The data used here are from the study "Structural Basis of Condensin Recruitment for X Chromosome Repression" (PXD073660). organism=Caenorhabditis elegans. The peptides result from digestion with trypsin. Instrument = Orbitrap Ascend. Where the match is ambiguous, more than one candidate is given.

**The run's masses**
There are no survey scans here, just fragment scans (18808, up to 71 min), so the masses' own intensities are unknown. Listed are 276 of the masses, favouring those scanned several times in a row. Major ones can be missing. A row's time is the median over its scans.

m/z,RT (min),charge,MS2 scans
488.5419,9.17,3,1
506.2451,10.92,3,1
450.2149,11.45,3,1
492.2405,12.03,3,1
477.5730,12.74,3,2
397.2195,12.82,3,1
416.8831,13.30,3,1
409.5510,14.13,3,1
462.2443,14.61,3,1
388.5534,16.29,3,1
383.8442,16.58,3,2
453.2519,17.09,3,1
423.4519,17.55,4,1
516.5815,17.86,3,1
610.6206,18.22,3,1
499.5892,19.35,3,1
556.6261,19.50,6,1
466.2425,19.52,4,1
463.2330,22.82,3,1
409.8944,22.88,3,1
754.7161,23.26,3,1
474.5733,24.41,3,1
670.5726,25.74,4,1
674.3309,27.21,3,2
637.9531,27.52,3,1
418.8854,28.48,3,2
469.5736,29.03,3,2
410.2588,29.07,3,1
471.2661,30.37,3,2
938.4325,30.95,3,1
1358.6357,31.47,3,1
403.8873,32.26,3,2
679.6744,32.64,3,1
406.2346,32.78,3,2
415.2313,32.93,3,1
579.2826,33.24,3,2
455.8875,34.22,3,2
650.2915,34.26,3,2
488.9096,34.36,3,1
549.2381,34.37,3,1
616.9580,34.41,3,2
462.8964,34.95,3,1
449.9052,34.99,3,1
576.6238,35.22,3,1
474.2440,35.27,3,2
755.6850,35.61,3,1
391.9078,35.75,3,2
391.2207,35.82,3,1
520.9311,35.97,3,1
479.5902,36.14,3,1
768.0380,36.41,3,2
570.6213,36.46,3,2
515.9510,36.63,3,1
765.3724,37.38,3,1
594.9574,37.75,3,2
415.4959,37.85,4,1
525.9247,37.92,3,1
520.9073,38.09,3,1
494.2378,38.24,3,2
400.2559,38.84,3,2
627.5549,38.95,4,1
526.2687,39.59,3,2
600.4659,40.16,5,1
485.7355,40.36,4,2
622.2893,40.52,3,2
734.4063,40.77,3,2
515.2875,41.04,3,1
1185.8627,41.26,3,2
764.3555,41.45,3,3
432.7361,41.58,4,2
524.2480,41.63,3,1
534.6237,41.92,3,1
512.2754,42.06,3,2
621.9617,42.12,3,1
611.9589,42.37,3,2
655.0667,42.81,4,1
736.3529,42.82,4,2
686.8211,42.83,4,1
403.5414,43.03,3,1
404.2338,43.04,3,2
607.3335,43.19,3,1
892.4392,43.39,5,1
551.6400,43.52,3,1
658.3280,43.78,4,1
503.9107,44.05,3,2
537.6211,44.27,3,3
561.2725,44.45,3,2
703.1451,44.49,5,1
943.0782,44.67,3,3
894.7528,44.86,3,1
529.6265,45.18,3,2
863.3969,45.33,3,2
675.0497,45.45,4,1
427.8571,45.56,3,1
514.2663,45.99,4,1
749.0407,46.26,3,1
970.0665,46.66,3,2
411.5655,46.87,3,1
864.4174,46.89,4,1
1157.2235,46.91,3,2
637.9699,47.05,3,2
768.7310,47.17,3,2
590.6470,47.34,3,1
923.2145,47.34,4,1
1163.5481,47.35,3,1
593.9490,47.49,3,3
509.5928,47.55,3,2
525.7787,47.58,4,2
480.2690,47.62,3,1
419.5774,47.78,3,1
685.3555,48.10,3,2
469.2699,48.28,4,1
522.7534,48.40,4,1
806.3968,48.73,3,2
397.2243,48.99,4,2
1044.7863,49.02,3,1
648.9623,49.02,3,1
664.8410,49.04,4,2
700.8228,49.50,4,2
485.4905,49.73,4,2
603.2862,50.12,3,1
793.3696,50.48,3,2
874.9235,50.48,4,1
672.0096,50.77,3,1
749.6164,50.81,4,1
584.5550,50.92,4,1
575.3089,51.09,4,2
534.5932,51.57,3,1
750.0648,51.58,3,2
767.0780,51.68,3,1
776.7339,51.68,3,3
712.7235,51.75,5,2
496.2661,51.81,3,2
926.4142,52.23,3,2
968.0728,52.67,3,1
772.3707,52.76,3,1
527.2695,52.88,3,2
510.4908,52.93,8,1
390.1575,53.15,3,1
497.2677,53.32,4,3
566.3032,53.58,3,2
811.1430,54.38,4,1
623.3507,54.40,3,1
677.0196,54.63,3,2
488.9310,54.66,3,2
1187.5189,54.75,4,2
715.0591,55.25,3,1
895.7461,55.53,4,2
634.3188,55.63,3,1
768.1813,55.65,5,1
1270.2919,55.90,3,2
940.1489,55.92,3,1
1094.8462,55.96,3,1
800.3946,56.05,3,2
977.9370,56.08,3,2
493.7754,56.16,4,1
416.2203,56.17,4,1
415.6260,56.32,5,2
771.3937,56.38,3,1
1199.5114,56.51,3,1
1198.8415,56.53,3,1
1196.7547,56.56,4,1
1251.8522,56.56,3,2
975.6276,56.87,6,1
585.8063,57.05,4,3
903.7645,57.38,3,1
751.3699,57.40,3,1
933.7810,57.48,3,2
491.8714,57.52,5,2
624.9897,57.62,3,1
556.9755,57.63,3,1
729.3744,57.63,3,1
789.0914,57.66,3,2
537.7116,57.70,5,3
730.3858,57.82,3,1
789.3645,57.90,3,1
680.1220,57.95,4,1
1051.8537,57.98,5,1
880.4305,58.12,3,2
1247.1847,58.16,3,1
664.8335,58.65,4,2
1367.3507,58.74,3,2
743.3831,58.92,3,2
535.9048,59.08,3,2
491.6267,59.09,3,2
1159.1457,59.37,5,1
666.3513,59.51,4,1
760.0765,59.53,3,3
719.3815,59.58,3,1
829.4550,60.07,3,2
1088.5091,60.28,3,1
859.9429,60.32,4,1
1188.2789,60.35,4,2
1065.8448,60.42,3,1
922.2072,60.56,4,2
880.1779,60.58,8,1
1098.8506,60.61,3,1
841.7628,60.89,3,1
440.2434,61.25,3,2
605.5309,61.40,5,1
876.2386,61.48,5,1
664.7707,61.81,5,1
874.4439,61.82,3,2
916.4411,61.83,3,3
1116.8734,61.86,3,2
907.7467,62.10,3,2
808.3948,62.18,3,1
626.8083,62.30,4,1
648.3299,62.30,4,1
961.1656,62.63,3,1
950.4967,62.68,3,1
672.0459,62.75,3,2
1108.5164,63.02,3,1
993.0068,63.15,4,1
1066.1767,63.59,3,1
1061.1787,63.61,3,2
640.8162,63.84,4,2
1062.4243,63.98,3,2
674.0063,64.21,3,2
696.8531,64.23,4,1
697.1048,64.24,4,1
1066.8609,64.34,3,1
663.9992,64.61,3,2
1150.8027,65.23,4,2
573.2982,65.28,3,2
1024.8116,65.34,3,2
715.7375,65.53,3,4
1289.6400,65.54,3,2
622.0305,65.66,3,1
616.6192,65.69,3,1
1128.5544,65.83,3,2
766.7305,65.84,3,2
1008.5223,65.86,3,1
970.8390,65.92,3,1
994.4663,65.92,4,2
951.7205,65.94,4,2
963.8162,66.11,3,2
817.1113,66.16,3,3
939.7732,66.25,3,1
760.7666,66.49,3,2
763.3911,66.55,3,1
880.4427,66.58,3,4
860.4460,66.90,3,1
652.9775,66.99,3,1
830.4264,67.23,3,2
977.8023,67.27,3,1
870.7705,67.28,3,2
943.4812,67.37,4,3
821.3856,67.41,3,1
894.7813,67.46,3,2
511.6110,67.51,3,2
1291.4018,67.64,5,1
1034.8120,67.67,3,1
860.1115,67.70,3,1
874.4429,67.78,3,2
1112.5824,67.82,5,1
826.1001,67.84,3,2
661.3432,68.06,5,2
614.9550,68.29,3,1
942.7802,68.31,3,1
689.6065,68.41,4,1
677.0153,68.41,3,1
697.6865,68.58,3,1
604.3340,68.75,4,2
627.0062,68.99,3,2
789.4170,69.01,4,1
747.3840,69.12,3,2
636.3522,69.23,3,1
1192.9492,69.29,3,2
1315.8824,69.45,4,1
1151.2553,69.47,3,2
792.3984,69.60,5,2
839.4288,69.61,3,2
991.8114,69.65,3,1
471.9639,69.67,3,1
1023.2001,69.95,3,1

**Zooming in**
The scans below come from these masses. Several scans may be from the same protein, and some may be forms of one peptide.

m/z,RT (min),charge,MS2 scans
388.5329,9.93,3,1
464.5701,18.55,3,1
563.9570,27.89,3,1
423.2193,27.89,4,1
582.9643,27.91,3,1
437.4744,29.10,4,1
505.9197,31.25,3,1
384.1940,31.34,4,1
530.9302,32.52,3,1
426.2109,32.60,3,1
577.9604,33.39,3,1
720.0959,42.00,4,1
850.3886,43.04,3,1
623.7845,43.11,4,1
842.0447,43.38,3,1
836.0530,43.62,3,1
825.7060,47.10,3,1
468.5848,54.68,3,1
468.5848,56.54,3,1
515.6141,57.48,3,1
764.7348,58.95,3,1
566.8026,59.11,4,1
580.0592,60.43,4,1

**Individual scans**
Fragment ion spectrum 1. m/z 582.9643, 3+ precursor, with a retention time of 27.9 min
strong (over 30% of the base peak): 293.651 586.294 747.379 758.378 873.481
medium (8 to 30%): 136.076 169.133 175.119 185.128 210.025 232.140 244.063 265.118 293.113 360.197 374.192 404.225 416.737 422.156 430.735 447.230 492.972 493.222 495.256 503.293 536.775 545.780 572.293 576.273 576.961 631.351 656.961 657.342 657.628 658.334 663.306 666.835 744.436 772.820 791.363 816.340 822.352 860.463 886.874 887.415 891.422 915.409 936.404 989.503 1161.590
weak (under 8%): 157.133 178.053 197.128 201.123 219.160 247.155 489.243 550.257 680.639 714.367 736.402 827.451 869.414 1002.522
Peak labels: 175.119 = y1 +R | 360.197 = y3 +NA | 489.243 = y4 +E | 586.294 = y5 +P | 293.651 = y5++ | 758.378 = y7 +TA | 887.415 = y8 +E | 747.379 = b5 | 374.192 = b5++ | 860.463 = b6 +I | 430.735 = b6++ | 989.503 = b7 +E | 495.256 = b7++ | 545.780 = b8++ +T | 1161.590 = b9 +A | 869.414 = y8-H2O | 536.775 = b8-H2O++ | 572.293 = b9-H2O++ | 576.961 = precursor-H2O+++
Best match: REK(cam)FEIETAPENAR
Probability correct: 30%
Not ruled out: (cam)-REKFEIETAPENAR, probability 20%; REKFE(cam)IETAPENAR, probability 10%; RE(cam)KFEIETAPENAR, probability 10%
Too few site-determining ions to place the modification firmly.

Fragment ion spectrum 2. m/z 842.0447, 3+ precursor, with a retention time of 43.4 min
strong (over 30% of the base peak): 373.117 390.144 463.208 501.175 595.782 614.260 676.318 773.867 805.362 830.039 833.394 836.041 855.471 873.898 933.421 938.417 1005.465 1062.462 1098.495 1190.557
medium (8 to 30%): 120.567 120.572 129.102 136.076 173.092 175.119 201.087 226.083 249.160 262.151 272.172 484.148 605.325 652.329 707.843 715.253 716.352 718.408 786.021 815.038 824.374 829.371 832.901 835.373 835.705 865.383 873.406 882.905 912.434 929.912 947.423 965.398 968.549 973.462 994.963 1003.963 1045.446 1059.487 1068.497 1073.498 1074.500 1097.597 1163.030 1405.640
Peak labels: 175.119 = y1 +R | 463.208 = y3 +C(cam)Q | 676.318 = y5 +NV | 805.362 = y6 +E | 933.421 = y7 +Q | 1062.462 = y8 +E | 1190.557 = y9 +K | 595.782 = y9++ | 652.329 = y10++ +L | 716.352 = y11++ +Q | 773.867 = y12++ +D | 882.905 = y13++ +W(diox) | 947.423 = y14++ +E | 1003.963 = y15++ +L | 390.144 = b3 +QNM(ox) | 707.843 = y11-NH3++ | 873.898 = y13-H2O++ | 938.417 = y14-H2O++ | 994.963 = y15-H2O++ | 1059.487 = y16-NH3++ | 226.083 = b2-NH3 | 373.117 = b3-NH3 | 501.175 = b4-NH3 | 614.260 = b5-NH3 | 836.041 = precursor-H2O+++
Best match: QNM(ox)QLEW(diox)DQLKEQENVC(cam)QR
Probability correct: 90%

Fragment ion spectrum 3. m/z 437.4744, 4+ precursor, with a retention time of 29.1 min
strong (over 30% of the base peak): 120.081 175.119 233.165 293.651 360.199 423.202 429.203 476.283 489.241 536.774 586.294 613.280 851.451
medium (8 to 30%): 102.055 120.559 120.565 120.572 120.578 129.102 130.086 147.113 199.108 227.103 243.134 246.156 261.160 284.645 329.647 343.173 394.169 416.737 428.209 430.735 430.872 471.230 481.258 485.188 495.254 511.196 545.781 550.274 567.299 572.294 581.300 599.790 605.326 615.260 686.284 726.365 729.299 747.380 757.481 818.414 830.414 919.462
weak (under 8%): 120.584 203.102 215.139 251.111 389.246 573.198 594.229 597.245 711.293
Peak labels: 175.119 = y1 +R | 246.156 = y2 +A | 360.199 = y3 +N | 489.241 = y4 +E | 586.294 = y5 +P | 293.651 = y5++ | 747.380 = b5 | 430.735 = b6++ +I | 495.254 = b7++ +E | 545.781 = b8++ +T | 581.300 = b9++ +A | 343.173 = y3-NH3 | 471.230 = y4-H2O | 284.645 = y5-H2O++ | 536.774 = b8-H2O++ | 572.294 = b9-H2O++ | 199.108 = PE-CO internal | 215.139 = EI-CO internal | 227.103 = PE internal | 243.134 = EI internal | 102.055 = immonium E | 120.081 = immonium F
Best match: REK(cam)FEIETAPENAR
Probability correct: 25%
Not ruled out: RE(cam)KFEIETAPENAR, probability 15%; (cam)-REKFEIETAPENAR, probability 15%; REKFE(cam)IETAPENAR, probability 10%
Too few site-determining ions to place the modification firmly.

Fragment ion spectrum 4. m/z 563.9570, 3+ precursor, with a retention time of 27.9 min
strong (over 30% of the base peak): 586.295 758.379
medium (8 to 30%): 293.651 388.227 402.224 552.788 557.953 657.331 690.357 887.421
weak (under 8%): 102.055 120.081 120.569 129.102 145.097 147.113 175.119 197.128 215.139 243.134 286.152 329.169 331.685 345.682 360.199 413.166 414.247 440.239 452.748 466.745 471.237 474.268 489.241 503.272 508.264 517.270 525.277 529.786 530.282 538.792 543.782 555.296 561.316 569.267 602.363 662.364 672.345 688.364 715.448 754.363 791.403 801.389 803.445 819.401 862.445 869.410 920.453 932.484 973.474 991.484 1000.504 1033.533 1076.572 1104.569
Peak labels: 175.119 = y1 +R | 360.199 = y3 +NA | 489.241 = y4 +E | 586.295 = y5 +P | 293.651 = y5++ | 657.331 = y6 +A | 329.169 = y6++ | 758.379 = y7 +T | 887.421 = y8 +E | 1000.504 = y9 +I | 286.152 = b2 +RE | 414.247 = b3 +K | 561.316 = b4 +F | 690.357 = b5 +E | 345.682 = b5++ | 803.445 = b6 +I | 402.224 = b6++ | 932.484 = b7 +E | 466.745 = b7++ | 1033.533 = b8 +T | 517.270 = b8++ | 1104.569 = b9 +A | 552.788 = b9++ | 569.267 = y5-NH3 | 869.410 = y8-H2O | 672.345 = b5-H2O | 508.264 = b8-H2O++ | 543.782 = b9-H2O++ | 662.364 = a5 | 1076.572 = a9 | 557.953 = precursor-H2O+++ | 215.139 = EI-CO internal | 243.134 = EI internal | 102.055 = immonium E | 120.081 = immonium F
Best match: REKFEIETAPENAR
Probability correct: 99%

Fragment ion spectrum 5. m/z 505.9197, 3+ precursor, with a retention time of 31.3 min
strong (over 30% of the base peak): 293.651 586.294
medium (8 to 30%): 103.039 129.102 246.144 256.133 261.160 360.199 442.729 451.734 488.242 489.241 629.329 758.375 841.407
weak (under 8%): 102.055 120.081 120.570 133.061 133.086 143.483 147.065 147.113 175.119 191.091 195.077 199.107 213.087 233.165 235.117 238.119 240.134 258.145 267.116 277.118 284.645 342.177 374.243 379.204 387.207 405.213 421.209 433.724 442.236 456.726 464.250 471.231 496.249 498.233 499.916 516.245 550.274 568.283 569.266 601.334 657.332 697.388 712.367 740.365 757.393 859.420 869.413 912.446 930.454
Compared with scan 4, the neutral mass is about 174.11 Da lighter. The peaks in common include that scan's y1, y3, y4, y5, y5++ and y6. Shifted by that mass: that scan's b5 to 516.245 (b4 here), b6 to 629.329 (b5 here), b7 to 758.375 (b6 here), b8 to 859.420 (b7 here), b9 to 930.454 (b8 here).
Peak labels: 175.119 = y1 +R | 360.199 = y3 +NA | 489.241 = y4 +E | 586.294 = y5 +P | 293.651 = y5++ | 657.332 = y6 +A | 258.145 = b2 +EK | 405.213 = b3 +F | 516.245 = b4 +E(-h2o) | 629.329 = b5 +I | 758.375 = b6 +E | 859.420 = b7 +T | 930.454 = b8 +A | 471.231 = y4-H2O | 568.283 = y5-H2O | 569.266 = y5-NH3 | 284.645 = y5-H2O++ | 869.413 = y8-H2O | 240.134 = b2-H2O | 120.570 = b2-H2O++ | 387.207 = b3-H2O | 498.233 = b4-H2O | 740.365 = b6-H2O | 841.407 = b7-H2O | 421.209 = b7-H2O++ | 912.446 = b8-H2O | 456.726 = b8-H2O++ | 102.055 = a1 | 601.334 = a5 | 499.916 = precursor-H2O+++ | 120.081 = immonium F
Best match: EKFE(-h2o)IETAPENAR
Probability correct: 60%
Not ruled out: EKFEIET(-h2o)APENAR, probability 20%; EKFEIE(-h2o)TAPENAR, probability 5%
Too few site-determining ions to place the modification firmly.

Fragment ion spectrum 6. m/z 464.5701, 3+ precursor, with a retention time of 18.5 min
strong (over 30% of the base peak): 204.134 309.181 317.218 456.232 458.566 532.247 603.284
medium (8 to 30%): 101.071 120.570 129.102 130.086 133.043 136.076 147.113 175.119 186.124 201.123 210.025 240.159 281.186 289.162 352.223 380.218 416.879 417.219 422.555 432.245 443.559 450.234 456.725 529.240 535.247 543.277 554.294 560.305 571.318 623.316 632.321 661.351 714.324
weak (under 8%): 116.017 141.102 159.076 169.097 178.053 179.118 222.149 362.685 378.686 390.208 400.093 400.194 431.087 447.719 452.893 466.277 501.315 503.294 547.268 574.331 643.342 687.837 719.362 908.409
Peak labels: 147.113 = y1 +K | 204.134 = y2 +G | 317.218 = y3 +L | 432.245 = y4 +D | 560.305 = y5 +Q | 661.351 = y6 +T | 908.409 = y8 +SC(cam) | 547.268 = y9++ +K(cam) | 632.321 = y11++ +GL | 571.318 = b5 | 129.102 = y1-H2O | 130.086 = y1-NH3 | 186.124 = y2-H2O | 543.277 = y5-NH3 | 643.342 = y6-H2O | 623.316 = y11-H2O++ | 466.277 = b4-H2O | 554.294 = b5-NH3 | 714.324 = b6-NH3 | 529.240 = b9-H2O++ | 101.071 = a1 | 458.566 = precursor-H2O+++ | 133.043 = immonium C(cam)
Best match: QGLK(cam)SC(cam)TQDLGK
Probability correct: 85%

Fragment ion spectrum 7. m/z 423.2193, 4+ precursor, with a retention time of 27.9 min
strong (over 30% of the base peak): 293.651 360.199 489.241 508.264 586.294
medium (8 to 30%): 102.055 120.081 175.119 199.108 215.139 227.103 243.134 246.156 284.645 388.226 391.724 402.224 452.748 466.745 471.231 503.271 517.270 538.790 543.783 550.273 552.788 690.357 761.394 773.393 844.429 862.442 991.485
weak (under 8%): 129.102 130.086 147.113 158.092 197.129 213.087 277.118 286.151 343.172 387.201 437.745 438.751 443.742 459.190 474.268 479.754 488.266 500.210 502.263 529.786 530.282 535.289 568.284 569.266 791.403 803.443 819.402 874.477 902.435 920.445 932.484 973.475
Same neutral mass as scan 4, in a different charge state and at about the same time. Recurring here: scan 4's b7++, b8++, b9++, y1, y3, y4, y5 and y5++.
Peak labels: 175.119 = y1 +R | 246.156 = y2 +A | 360.199 = y3 +N | 489.241 = y4 +E | 586.294 = y5 +P | 293.651 = y5++ | 286.151 = b2 +RE | 690.357 = b5 +KFE | 803.443 = b6 +I | 402.224 = b6++ | 932.484 = b7 +E | 466.745 = b7++ | 517.270 = b8++ +T | 552.788 = b9++ +A | 158.092 = y1-NH3 | 343.172 = y3-NH3 | 471.231 = y4-H2O | 568.284 = y5-H2O | 569.266 = y5-NH3 | 284.645 = y5-H2O++ | 508.264 = b8-H2O++ | 543.783 = b9-H2O++ | 199.108 = PE-CO internal | 215.139 = EI-CO internal | 227.103 = PE internal | 243.134 = EI internal | 277.118 = FE internal | 102.055 = immonium E | 120.081 = immonium F
Best match: REKFEIETAPENAR
Probability correct: 99%

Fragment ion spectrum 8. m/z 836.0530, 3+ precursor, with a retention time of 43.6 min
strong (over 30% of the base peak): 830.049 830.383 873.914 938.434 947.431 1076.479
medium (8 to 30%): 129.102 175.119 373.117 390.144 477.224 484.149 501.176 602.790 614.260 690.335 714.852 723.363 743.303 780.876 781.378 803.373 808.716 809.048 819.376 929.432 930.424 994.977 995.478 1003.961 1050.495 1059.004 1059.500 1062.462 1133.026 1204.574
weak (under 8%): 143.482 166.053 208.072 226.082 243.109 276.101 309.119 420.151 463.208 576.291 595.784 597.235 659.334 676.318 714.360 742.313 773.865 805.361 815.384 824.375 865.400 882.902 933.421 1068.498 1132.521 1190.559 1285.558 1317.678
Against scan 2, this peptide measures about 17.98 Da lighter. Shared peaks include scan 2's b3 and y1. Shifted by that mass, divided by the ion's charge: that scan's y13++ to 873.914, y14++ to 938.434, y15++ to 994.977.
Peak labels: 175.119 = y1 +R | 477.224 = y3 +C(pam)Q | 576.291 = y4 +V | 690.335 = y5 +N | 819.376 = y6 +E | 947.431 = y7 +Q | 1076.479 = y8 +E | 1204.574 = y9 +K | 602.790 = y9++ | 659.334 = y10++ +L | 723.363 = y11++ +Q | 780.876 = y12++ +D | 873.914 = y13++ +W | 938.434 = y14++ +E | 994.977 = y15++ +L | 1059.004 = y16++ +Q | 1132.521 = y17++ +M(ox) | 243.109 = b2 +QN | 390.144 = b3 +M(ox) | 929.432 = y7-H2O | 714.360 = y11-H2O++ | 714.852 = y11-NH3++ | 865.400 = y13-NH3++ | 1050.495 = y16-NH3++ | 226.082 = b2-NH3 | 373.117 = b3-NH3 | 501.176 = b4-NH3 | 614.260 = b5-NH3 | 742.313 = b6-H2O | 743.303 = b6-NH3 | 1285.558 = b10-NH3 | 830.049 = precursor-H2O+++ | 830.383 = precursor-NH3+++ | 276.101 = M(ox)Q internal | 781.378 = y12++ isotope | 995.478 = y15++ isotope | 1059.500 = y16++ isotope | 1133.026 = y17++ isotope
Best match: QNM(ox)QLEWDQLKEQENVC(pam)QR
Probability correct: 75%

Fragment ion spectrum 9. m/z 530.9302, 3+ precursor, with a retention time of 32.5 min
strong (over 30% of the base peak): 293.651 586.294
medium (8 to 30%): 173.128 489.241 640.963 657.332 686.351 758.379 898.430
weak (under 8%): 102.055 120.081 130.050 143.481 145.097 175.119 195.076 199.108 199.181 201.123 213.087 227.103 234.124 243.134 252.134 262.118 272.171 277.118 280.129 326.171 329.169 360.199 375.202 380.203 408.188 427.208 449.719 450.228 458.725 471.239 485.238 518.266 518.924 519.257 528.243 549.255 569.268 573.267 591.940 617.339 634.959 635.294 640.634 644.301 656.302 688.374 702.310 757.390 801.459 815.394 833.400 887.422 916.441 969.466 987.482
Peak labels: 175.119 = y1 +R | 360.199 = y3 +NA | 489.241 = y4 +E | 586.294 = y5 +P | 293.651 = y5++ | 657.332 = y6 +A | 329.169 = y6++ | 758.379 = y7 +T | 887.422 = y8 +E | 833.400 = b6 | 569.268 = y5-NH3 | 573.267 = b4-H2O | 686.351 = b5-H2O | 815.394 = b6-H2O | 916.441 = b7-H2O | 458.725 = b7-H2O++ | 987.482 = b8-H2O | 102.055 = a1 | 199.108 = PE-CO internal | 227.103 = PE internal | 243.134 = EI internal | 277.118 = FE internal | 120.081 = immonium F
Best match: EK(cam)FEIETAPENAR
Probability correct: 35%
Not ruled out: (cam)-EKFEIETAPENAR, probability 20%; EKFE(cam)IETAPENAR, probability 10%; E(cam)KFEIETAPENAR, probability 5%
Too few site-determining ions to place the modification firmly.

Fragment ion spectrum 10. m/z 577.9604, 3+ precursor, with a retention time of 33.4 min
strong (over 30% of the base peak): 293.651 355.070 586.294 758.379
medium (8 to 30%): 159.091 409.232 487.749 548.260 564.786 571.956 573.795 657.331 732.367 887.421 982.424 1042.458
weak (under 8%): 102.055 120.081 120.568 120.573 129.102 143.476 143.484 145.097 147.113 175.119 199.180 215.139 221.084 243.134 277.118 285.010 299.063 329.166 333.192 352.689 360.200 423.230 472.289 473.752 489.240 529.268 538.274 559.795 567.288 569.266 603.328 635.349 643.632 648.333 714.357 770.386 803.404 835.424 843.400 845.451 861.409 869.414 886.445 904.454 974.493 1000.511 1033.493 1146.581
Compared with scan 4, this peptide measures about 42.01 Da heavier. The peaks in common include scan 4's y4, y5, y5++, y6, y6++, y7, y8 and y9. Shifted by that mass, divided by the ion's charge: scan 4's b4 to 603.328, b5 to 732.367, b6 to 845.451, b6++ to 423.230, b7 to 974.493.
Peak labels: 175.119 = y1 +R | 360.200 = y3 +NA | 489.240 = y4 +E | 586.294 = y5 +P | 293.651 = y5++ | 657.331 = y6 +A | 329.166 = y6++ | 758.379 = y7 +T | 887.421 = y8 +E | 1000.511 = y9 +I | 603.328 = b4 | 732.367 = b5 +E | 845.451 = b6 +I | 423.230 = b6++ | 974.493 = b7 +E | 487.749 = b7++ | 538.274 = b8++ +T | 1146.581 = b9 +A | 573.795 = b9++ | 569.266 = y5-NH3 | 869.414 = y8-H2O | 714.357 = b5-H2O | 529.268 = b8-H2O++ | 564.786 = b9-H2O++ | 571.956 = precursor-H2O+++ | 215.139 = EI-CO internal | 243.134 = EI internal | 277.118 = FE internal | 102.055 = immonium E | 120.081 = immonium F
Best match: (ac)-REKFEIETAPENAR
Probability correct: 60%
Not ruled out: REK(ac)FEIETAPENAR, probability 10%
Too few site-determining ions to place the modification firmly.

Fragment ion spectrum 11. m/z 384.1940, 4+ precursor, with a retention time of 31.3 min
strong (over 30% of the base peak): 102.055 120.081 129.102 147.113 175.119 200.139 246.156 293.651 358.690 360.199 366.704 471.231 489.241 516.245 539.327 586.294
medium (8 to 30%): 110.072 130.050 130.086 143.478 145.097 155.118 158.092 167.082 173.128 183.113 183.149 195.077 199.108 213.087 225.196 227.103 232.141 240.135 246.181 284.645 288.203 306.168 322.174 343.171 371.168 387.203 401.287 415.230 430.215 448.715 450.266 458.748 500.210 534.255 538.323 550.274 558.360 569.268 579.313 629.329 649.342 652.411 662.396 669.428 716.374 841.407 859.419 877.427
Relative to scan 7, this peptide measures about 156.10 Da lighter. Recurring here: scan 7's y1, y2, y3, y4, y5 and y5++. Moved by the same mass: scan 7's b5 to 534.255 (b4 here).
Peak labels: 175.119 = y1 +R | 246.156 = y2 +A | 360.199 = y3 +N | 489.241 = y4 +E | 586.294 = y5 +P | 293.651 = y5++ | 534.255 = b4 | 877.427 = b7 +IET | 158.092 = y1-NH3 | 343.171 = y3-NH3 | 471.231 = y4-H2O | 569.268 = y5-NH3 | 284.645 = y5-H2O++ | 240.135 = b2-H2O | 387.203 = b3-H2O | 516.245 = b4-H2O | 629.329 = b5-H2O | 859.419 = b7-H2O | 430.215 = b7-H2O++ | 102.055 = a1 | 199.108 = PE-CO internal | 227.103 = PE internal | 120.081 = immonium F
Best match: EKFEIETAPENAR
Probability correct: 99%

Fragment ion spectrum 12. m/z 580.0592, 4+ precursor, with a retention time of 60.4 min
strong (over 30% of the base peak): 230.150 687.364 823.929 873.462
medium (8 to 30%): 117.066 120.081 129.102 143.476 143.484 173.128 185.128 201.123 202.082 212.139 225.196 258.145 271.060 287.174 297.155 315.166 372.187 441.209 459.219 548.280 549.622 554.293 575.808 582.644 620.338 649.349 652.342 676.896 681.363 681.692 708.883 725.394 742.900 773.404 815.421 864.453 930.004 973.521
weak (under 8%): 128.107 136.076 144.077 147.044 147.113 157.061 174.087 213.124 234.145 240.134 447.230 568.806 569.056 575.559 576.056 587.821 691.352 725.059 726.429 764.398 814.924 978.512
Peak labels: 147.113 = y1 +K | 234.145 = y2 +S | 548.280 = y4 +WQ | 587.821 = y9++ | 652.342 = y10++ +E | 708.883 = y11++ +L | 773.404 = y12++ +E | 823.929 = y13++ +T | 549.622 = y13+++ | 873.462 = y14++ +V | 582.644 = y14+++ | 930.004 = y15++ +I | 620.338 = y15+++ | 973.521 = y16++ +S | 649.349 = y16+++ | 687.364 = y17+++ +N | 725.059 = y18+++ +L | 258.145 = b2 +(cam)-SL | 372.187 = b3 +N | 459.219 = b4 +S | 978.512 = b16++ | 129.102 = y1-H2O | 764.398 = y12-H2O++ | 814.924 = y13-H2O++ | 815.421 = y13-NH3++ | 864.453 = y14-H2O++ | 240.134 = b2-H2O | 441.209 = b4-H2O | 554.293 = b5-H2O | 117.066 = a1 | 230.150 = a2 | 575.559 = precursor-H2O++++ | 575.808 = precursor-NH3++++ | 173.128 = SI-CO internal | 174.087 = NS-CO internal | 201.123 = SI internal | 202.082 = NS internal | 297.155 = LNS-H2O internal | 315.166 = LNS internal | 576.056 = precursor-NH3++++ isotope
Best match: (cam)-SLNSIVTELENKRIDWQSK
Probability correct: 60%

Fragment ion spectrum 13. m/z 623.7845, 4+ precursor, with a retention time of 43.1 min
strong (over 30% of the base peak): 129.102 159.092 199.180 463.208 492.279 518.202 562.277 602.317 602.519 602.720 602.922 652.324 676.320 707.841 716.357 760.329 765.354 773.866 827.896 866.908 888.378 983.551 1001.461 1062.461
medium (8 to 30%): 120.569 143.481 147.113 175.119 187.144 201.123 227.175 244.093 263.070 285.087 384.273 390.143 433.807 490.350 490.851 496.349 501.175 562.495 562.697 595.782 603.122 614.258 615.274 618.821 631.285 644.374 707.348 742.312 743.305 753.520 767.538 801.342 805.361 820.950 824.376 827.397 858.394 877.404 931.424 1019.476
Relative to scan 2, this peptide measures about 32.00 Da lighter. Recurring here: scan 2's y3, y5, y6, y8, y9++, y10++, y11++ and y12++. Shifted by that mass, divided by the ion's charge: scan 2's y13++ to 866.908, y14++ to 931.424.
Peak labels: 175.119 = y1 +R | 463.208 = y3 +C(cam)Q | 562.277 = y4 +V | 676.320 = y5 +N | 805.361 = y6 +E | 1062.461 = y8 +EQ | 595.782 = y9++ +K | 652.324 = y10++ +L | 716.357 = y11++ +Q | 773.866 = y12++ +D | 866.908 = y13++ +W | 931.424 = y14++ +E | 390.143 = b3 +QNM(ox) | 518.202 = b4 +Q | 631.285 = b5 +L | 760.329 = b6 +E | 707.348 = y11-H2O++ | 707.841 = y11-NH3++ | 765.354 = y12-NH3++ | 858.394 = y13-NH3++ | 501.175 = b4-NH3 | 614.258 = b5-NH3 | 742.312 = b6-H2O | 743.305 = b6-NH3 | 244.093 = DQ internal | 159.092 = immonium W
Best match: QNM(ox)QLEWDQLKEQENVC(cam)QR
Probability correct: 90%

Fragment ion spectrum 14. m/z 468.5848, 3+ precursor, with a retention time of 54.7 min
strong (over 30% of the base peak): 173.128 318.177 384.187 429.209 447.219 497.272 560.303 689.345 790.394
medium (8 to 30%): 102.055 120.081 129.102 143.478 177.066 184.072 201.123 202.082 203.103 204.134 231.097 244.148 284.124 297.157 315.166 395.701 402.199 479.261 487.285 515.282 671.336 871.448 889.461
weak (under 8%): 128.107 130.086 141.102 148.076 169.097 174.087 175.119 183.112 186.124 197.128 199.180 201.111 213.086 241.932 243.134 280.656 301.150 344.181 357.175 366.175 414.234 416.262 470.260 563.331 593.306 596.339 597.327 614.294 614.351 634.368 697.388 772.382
Peak labels: none
Best match: no reliable match

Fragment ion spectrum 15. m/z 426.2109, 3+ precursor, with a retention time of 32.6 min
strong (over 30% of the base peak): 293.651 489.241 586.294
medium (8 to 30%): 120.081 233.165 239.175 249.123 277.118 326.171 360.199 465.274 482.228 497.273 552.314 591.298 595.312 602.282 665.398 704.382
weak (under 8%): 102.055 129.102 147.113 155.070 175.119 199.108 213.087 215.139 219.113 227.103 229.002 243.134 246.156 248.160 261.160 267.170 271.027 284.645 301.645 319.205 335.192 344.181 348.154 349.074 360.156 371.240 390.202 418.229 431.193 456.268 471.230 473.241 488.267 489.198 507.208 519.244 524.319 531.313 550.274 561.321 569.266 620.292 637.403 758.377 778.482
Against scan 11, the neutral mass is about 257.14 Da lighter. Recurring here: that scan's y1, y2, y3, y4, y5 and y5++. Moved by the same mass: that scan's b4 to 277.118 (b2 here), b7 to 620.292 (b5 here).
Peak labels: 175.119 = y1 +R | 246.156 = y2 +A | 360.199 = y3 +N | 489.241 = y4 +E | 586.294 = y5 +P | 293.651 = y5++ | 758.377 = y7 +TA | 277.118 = b2 +FE | 390.202 = b3 +I | 519.244 = b4 +E | 620.292 = b5 +T | 471.230 = y4-H2O | 569.266 = y5-NH3 | 284.645 = y5-H2O++ | 602.282 = b5-H2O | 249.123 = a2 | 199.108 = PE-CO internal | 215.139 = EI-CO internal | 227.103 = PE internal | 243.134 = EI internal | 326.171 = IET-H2O internal | 344.181 = IET internal | 102.055 = immonium E | 120.081 = immonium F
Best match: FEIETAPENAR
Probability correct: 99%

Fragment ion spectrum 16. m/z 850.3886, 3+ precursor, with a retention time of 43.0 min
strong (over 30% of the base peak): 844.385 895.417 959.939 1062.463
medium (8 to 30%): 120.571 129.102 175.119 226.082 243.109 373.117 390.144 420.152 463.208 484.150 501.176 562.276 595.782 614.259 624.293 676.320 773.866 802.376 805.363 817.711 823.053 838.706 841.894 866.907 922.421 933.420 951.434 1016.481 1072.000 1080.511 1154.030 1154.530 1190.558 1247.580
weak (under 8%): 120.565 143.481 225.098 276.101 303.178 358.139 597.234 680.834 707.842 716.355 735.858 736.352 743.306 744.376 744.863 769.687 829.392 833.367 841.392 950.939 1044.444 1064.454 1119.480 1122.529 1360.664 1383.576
Relative to scan 13, the neutral mass is about 57.04 Da heavier. Recurring here: scan 13's b3, y1, y3, y4, y5, y6 and y8. Shifted by that mass, divided by the ion's charge: scan 13's y9++ to 624.293, y10++ to 680.834, y11++ to 744.863, y12++ to 802.376, y13++ to 895.417.
Peak labels: 175.119 = y1 +R | 303.178 = y2 +Q | 463.208 = y3 +C(cam) | 562.276 = y4 +V | 676.320 = y5 +N | 805.363 = y6 +E | 933.420 = y7 +Q | 1062.463 = y8 +E | 1247.580 = y9 +K(cam) | 624.293 = y9++ | 1360.664 = y10 +L | 680.834 = y10++ | 744.863 = y11++ +Q | 802.376 = y12++ +D | 895.417 = y13++ +W | 959.939 = y14++ +E | 1016.481 = y15++ +L | 1080.511 = y16++ +Q | 1154.030 = y17++ +M(ox) | 769.687 = y17+++ | 243.109 = b2 +QN | 390.144 = b3 +M(ox) | 1044.444 = y8-H2O | 735.858 = y11-H2O++ | 736.352 = y11-NH3++ | 950.939 = y14-H2O++ | 951.434 = y14-NH3++ | 1072.000 = y16-NH3++ | 225.098 = b2-H2O | 226.082 = b2-NH3 | 373.117 = b3-NH3 | 501.176 = b4-NH3 | 614.259 = b5-NH3 | 743.306 = b6-NH3 | 844.385 = precursor-H2O+++ | 276.101 = M(ox)Q internal | 1154.530 = y17++ isotope
Best match: QNM(ox)QLEWDQLK(cam)EQENVC(cam)QR
Probability correct: 70%

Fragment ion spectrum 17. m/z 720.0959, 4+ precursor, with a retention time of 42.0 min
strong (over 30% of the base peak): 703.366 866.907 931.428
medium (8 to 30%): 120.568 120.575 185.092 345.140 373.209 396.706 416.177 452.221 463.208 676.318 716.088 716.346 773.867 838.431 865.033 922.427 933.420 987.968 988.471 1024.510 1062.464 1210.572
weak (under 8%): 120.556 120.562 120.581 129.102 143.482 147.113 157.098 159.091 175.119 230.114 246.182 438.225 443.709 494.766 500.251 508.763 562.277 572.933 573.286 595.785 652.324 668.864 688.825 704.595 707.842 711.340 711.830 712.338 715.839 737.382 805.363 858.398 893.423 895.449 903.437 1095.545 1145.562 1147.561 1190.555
Peak labels: 175.119 = y1 +R | 463.208 = y3 +C(cam)Q | 562.277 = y4 +V | 676.318 = y5 +N | 805.363 = y6 +E | 933.420 = y7 +Q | 1062.464 = y8 +E | 1190.555 = y9 +K | 595.785 = y9++ | 652.324 = y10++ +L | 773.867 = y12++ +DQ | 866.907 = y13++ +W | 931.428 = y14++ +E | 987.968 = y15++ +L | 903.437 = b7 | 452.221 = b7++ | 508.763 = b8++ +L | 1145.562 = b9 +E | 573.286 = b9++ | 707.842 = y11-NH3++ | 858.398 = y13-NH3++ | 922.427 = y14-H2O++ | 443.709 = b7-NH3++ | 500.251 = b8-NH3++ | 715.839 = precursor-NH3++++ | 159.091 = immonium W | 716.088 = precursor-NH3++++ isotope | 716.346 = precursor-NH3++++ 2nd isotope | 988.471 = y15++ isotope
Best match: ISK(cam)QNM(ox)QLEWDQLKEQENVC(cam)QR
Probability correct: 45%
Not ruled out: (cam)-ISKQNM(ox)QLEWDQLKEQENVC(cam)QR, probability 20%
Too few site-determining ions to place the modification firmly.

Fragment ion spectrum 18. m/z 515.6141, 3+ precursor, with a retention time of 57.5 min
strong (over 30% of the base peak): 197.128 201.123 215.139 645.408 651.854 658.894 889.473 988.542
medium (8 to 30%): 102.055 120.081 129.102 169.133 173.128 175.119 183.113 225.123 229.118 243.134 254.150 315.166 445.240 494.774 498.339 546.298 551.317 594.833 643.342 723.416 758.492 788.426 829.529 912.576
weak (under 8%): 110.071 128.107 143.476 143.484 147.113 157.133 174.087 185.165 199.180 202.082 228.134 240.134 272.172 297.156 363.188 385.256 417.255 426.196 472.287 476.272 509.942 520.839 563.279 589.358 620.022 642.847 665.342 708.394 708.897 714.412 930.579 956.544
Peak labels: 175.119 = y1 +R | 417.255 = y3 +NK | 546.298 = y4 +E | 788.426 = y6 +EL | 889.473 = y7 +T | 445.240 = y7++ | 988.542 = y8 +V | 494.774 = y8++ | 551.317 = y9++ +I | 594.833 = y10++ +S | 651.854 = y11++ +N | 708.394 = y12++ +L | 243.134 = b2 +(ac)-SL | 642.847 = y11-H2O++ | 643.342 = y11-NH3++ | 225.123 = b2-H2O | 426.196 = b4-H2O | 102.055 = a1 | 215.139 = a2 | 509.942 = precursor-NH3+++ | 173.128 = SI-CO internal | 174.087 = NS-CO internal | 183.113 = SI-H2O internal | 201.123 = SI internal | 202.082 = NS internal | 228.134 = LN internal | 297.156 = LNS-H2O internal | 315.166 = LNS internal | 708.897 = y12++ isotope
Best match: (ac)-SLNSIVTELENKR
Probability correct: 85%

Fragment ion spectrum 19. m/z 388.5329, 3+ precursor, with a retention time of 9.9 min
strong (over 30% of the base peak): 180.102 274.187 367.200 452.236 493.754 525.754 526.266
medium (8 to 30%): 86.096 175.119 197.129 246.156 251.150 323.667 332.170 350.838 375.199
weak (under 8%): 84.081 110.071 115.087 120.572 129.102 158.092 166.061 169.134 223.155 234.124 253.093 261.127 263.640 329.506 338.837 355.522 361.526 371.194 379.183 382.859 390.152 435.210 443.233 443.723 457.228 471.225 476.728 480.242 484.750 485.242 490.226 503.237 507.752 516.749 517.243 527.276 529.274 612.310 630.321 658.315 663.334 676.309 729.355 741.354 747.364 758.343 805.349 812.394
Peak labels: 175.119 = y1 +R | 246.156 = y2 +A | 375.199 = y3 +E | 490.226 = y4 +D | 323.667 = y5++ +R | 452.236 = y7++ +KE | 525.754 = y8++ +M(ox) | 350.838 = y8+++ | 261.127 = b2 +LM(ox) | 158.092 = y1-NH3 | 758.343 = y6-NH3 | 379.183 = y6-H2O++ | 443.233 = y7-H2O++ | 443.723 = y7-NH3++ | 493.754 = y8-CH4SO++ | 516.749 = y8-H2O++ | 517.243 = y8-NH3++ | 197.129 = b2-CH4SO | 367.200 = precursor-CH4SO+++ | 382.859 = precursor-NH3+++ | 529.274 = KERD internal | 84.081 = immonium K-NH3 | 86.096 = immonium L/I
Best match: LM(ox)KERDEAR
Probability correct: 99%

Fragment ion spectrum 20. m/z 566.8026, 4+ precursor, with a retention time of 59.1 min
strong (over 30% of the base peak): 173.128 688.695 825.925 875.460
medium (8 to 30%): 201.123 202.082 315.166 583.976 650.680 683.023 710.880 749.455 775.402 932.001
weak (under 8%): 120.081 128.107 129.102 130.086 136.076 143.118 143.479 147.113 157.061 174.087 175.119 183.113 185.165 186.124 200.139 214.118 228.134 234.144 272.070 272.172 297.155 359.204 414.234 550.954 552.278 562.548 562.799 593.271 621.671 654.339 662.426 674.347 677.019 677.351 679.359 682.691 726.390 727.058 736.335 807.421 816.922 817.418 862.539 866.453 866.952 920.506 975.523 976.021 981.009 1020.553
Peak labels: 147.113 = y1 +K | 234.144 = y2 +S | 552.278 = y4 +W(kyn)Q | 654.339 = y10++ | 710.880 = y11++ +L | 775.402 = y12++ +E | 825.925 = y13++ +T | 550.954 = y13+++ | 875.460 = y14++ +V | 583.976 = y14+++ | 932.001 = y15++ +I | 621.671 = y15+++ | 975.523 = y16++ +S | 650.680 = y16+++ | 688.695 = y17+++ +N | 726.390 = y18+++ +L | 201.123 = b2 +SL | 315.166 = b3 +N | 129.102 = y1-H2O | 130.086 = y1-NH3 | 816.922 = y13-H2O++ | 817.418 = y13-NH3++ | 866.453 = y14-H2O++ | 866.952 = y14-NH3++ | 183.113 = b2-H2O | 297.155 = b3-H2O | 173.128 = a2 | 562.548 = precursor-NH3++++ | 174.087 = NS-CO internal | 200.139 = LN-CO internal | 202.082 = NS internal | 228.134 = LN internal | 414.234 = NSIV internal | 562.799 = precursor-NH3++++ isotope | 976.021 = y16++ isotope
Best match: SLNSIVTELENKRIDW(kyn)QSK
Probability correct: 85%

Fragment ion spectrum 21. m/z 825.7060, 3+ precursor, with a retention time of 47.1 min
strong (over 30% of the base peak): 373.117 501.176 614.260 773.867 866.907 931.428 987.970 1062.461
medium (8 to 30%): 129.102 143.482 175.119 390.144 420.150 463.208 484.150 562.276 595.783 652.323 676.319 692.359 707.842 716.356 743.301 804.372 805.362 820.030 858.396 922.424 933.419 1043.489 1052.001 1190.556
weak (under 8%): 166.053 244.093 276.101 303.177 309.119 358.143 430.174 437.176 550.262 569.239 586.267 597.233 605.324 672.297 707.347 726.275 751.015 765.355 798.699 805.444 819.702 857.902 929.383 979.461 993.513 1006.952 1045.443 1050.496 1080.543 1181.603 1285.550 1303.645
Compared with scan 13, the neutral mass is about 17.01 Da lighter. The peaks in common include scan 13's y6, y8, y9++, y10++, y11++, y12++, y13++ and y14++. Moved by the same mass: scan 13's b5 to 614.260, b6 to 743.301.
Peak labels: 175.119 = y1 +R | 303.177 = y2 +Q | 463.208 = y3 +C(cam) | 562.276 = y4 +V | 676.319 = y5 +N | 805.362 = y6 +E | 933.419 = y7 +Q | 1062.461 = y8 +E | 1190.556 = y9 +K | 595.783 = y9++ | 1303.645 = y10 +L | 652.323 = y10++ | 716.356 = y11++ +Q | 773.867 = y12++ +D | 866.907 = y13++ +W | 931.428 = y14++ +E | 987.970 = y15++ +L | 1052.001 = y16++ +Q | 373.117 = b3 +(pyro)-QNM(ox) | 501.176 = b4 +Q | 614.260 = b5 +L | 743.301 = b6 +E | 929.383 = b7 +W | 1285.550 = b10 +DQL | 1006.952 = b16++ | 1045.443 = y8-NH3 | 707.347 = y11-H2O++ | 707.842 = y11-NH3++ | 765.355 = y12-NH3++ | 857.902 = y13-H2O++ | 858.396 = y13-NH3++ | 922.424 = y14-H2O++ | 979.461 = y15-NH3++ | 1043.489 = y16-NH3++ | 309.119 = b3-CH4SO | 437.176 = b4-CH4SO | 484.150 = b4-NH3 | 550.262 = b5-CH4SO | 597.233 = b5-NH3 | 726.275 = b6-NH3 | 586.267 = a5 | 804.372 = precursor-CH4SO+++ | 819.702 = precursor-H2O+++ | 820.030 = precursor-NH3+++ | 244.093 = DQ internal | 276.101 = M(ox)Q internal | 390.144 = NM(ox)Q internal | 430.174 = WDQ internal
Best match: (pyro)-QNM(ox)QLEWDQLKEQENVC(cam)QR
Probability correct: 99%

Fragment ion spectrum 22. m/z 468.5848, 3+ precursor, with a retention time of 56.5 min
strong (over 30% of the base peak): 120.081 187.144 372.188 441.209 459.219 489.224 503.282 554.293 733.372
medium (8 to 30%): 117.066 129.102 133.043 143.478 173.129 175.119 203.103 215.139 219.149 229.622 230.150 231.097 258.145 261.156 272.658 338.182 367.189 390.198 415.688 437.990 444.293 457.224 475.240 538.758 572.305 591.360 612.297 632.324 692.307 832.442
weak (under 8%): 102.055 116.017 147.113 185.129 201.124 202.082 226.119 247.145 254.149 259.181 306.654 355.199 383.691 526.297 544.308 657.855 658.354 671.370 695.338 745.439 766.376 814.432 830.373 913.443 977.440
Peak labels: 147.113 = y1 +K | 261.156 = y2 +N | 390.198 = y3 +E | 503.282 = y4 +L | 632.324 = y5 +E | 733.372 = y6 +T | 367.189 = y6++ | 832.442 = y7 +V | 258.145 = b2 +(cam)-SL | 372.188 = b3 +N | 459.219 = b4 +S | 572.305 = b5 +I | 671.370 = b6 +V | 129.102 = y1-H2O | 814.432 = y7-H2O | 441.209 = b4-H2O | 554.293 = b5-H2O | 117.066 = a1 | 230.150 = a2 | 544.308 = a5 | 173.129 = SI-CO internal | 201.124 = SI internal | 202.082 = NS internal | 203.103 = TE-CO internal | 231.097 = TE internal | 102.055 = immonium E
Best match: (cam)-SLNSIVTELENK
Probability correct: 75%

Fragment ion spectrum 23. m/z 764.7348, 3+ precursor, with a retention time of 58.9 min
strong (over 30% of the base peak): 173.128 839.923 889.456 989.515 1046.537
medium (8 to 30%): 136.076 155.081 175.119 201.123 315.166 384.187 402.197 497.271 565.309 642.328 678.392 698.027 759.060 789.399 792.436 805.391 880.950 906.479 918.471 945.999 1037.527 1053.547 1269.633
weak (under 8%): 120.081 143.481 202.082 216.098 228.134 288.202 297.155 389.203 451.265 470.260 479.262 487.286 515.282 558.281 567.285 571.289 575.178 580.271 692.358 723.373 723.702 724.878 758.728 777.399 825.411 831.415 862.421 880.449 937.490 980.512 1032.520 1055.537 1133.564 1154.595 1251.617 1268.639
Peak labels: 580.271 = y4 | 724.878 = y11++ | 789.399 = y12++ +E | 839.923 = y13++ +T | 889.456 = y14++ +V | 945.999 = y15++ +I | 989.515 = y16++ +S | 1046.537 = y17++ +N | 698.027 = y17+++ | 201.123 = b2 +SL | 315.166 = b3 +N | 402.197 = b4 +S | 515.282 = b5 +I | 831.415 = y13-NH3++ | 880.449 = y14-H2O++ | 880.950 = y14-NH3++ | 937.490 = y15-NH3++ | 980.512 = y16-H2O++ | 1037.527 = y17-H2O++ | 297.155 = b3-H2O | 384.187 = b4-H2O | 497.271 = b5-H2O | 173.128 = a2 | 487.286 = a5 | 758.728 = precursor-H2O+++ | 759.060 = precursor-NH3+++ | 202.082 = NS internal | 216.098 = QS internal | 228.134 = LN internal
Best match: SLNSIVTELENKRIDW(diox)QSK
Probability correct: 35%

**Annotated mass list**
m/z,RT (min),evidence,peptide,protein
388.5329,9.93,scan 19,LM(ox)KERDEAR,dpy-27
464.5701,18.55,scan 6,QGLK(cam)SC(cam)TQDLGK,dpy-27
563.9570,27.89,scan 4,REKFEIETAPENAR,dpy-27
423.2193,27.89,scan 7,REKFEIETAPENAR,dpy-27
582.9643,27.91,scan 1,REK(cam)FEIETAPENAR (only a guess),"dpy-27, if the peptide is right"
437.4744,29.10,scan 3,REK(cam)FEIETAPENAR (only a guess),"dpy-27, if the peptide is right"
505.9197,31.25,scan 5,EKFE(-h2o)IETAPENAR (site uncertain),dpy-27
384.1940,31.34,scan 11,EKFEIETAPENAR,dpy-27
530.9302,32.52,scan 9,EK(cam)FEIETAPENAR (only a guess),"dpy-27, if the peptide is right"
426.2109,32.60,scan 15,FEIETAPENAR,dpy-27
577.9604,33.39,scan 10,(ac)-REKFEIETAPENAR (uncertain),"dpy-27, if the peptide is right"
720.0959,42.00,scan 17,ISK(cam)QNM(ox)QLEWDQLKEQENVC(cam)QR (only a guess),"dpy-27, if the peptide is right"
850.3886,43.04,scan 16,QNM(ox)QLEWDQLK(cam)EQENVC(cam)QR (uncertain),"dpy-27, if the peptide is right"
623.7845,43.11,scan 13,QNM(ox)QLEWDQLKEQENVC(cam)QR,dpy-27
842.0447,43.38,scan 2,QNM(ox)QLEW(diox)DQLKEQENVC(cam)QR,dpy-27
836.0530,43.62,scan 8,QNM(ox)QLEWDQLKEQENVC(pam)QR (uncertain),"dpy-27, if the peptide is right"
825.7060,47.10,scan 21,(pyro)-QNM(ox)QLEWDQLKEQENVC(cam)QR,dpy-27
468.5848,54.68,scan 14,unknown,-
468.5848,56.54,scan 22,(cam)-SLNSIVTELENK (uncertain),"dpy-27, if the peptide is right"
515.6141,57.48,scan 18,(ac)-SLNSIVTELENKR,dpy-27
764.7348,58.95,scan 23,SLNSIVTELENKRIDW(diox)QSK (only a guess),"dpy-27, if the peptide is right"
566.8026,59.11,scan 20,SLNSIVTELENKRIDW(kyn)QSK,dpy-27
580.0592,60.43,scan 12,(cam)-SLNSIVTELENKRIDWQSK (uncertain),"dpy-27, if the peptide is right"

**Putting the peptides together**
- Scans 2, 4, 5, 6, 7, 11, 13, 15, 18, 19, 20 and 21: 8 peptides of Chromosome condensation protein dpy-27 (dpy-27, P48996). These scans cover residues 380-398, 411-445 and 449-467 of its 1469 residues. Scans 1, 3, 8, 9, 10, 12, 16, 17, 22 and 23 may belong here too.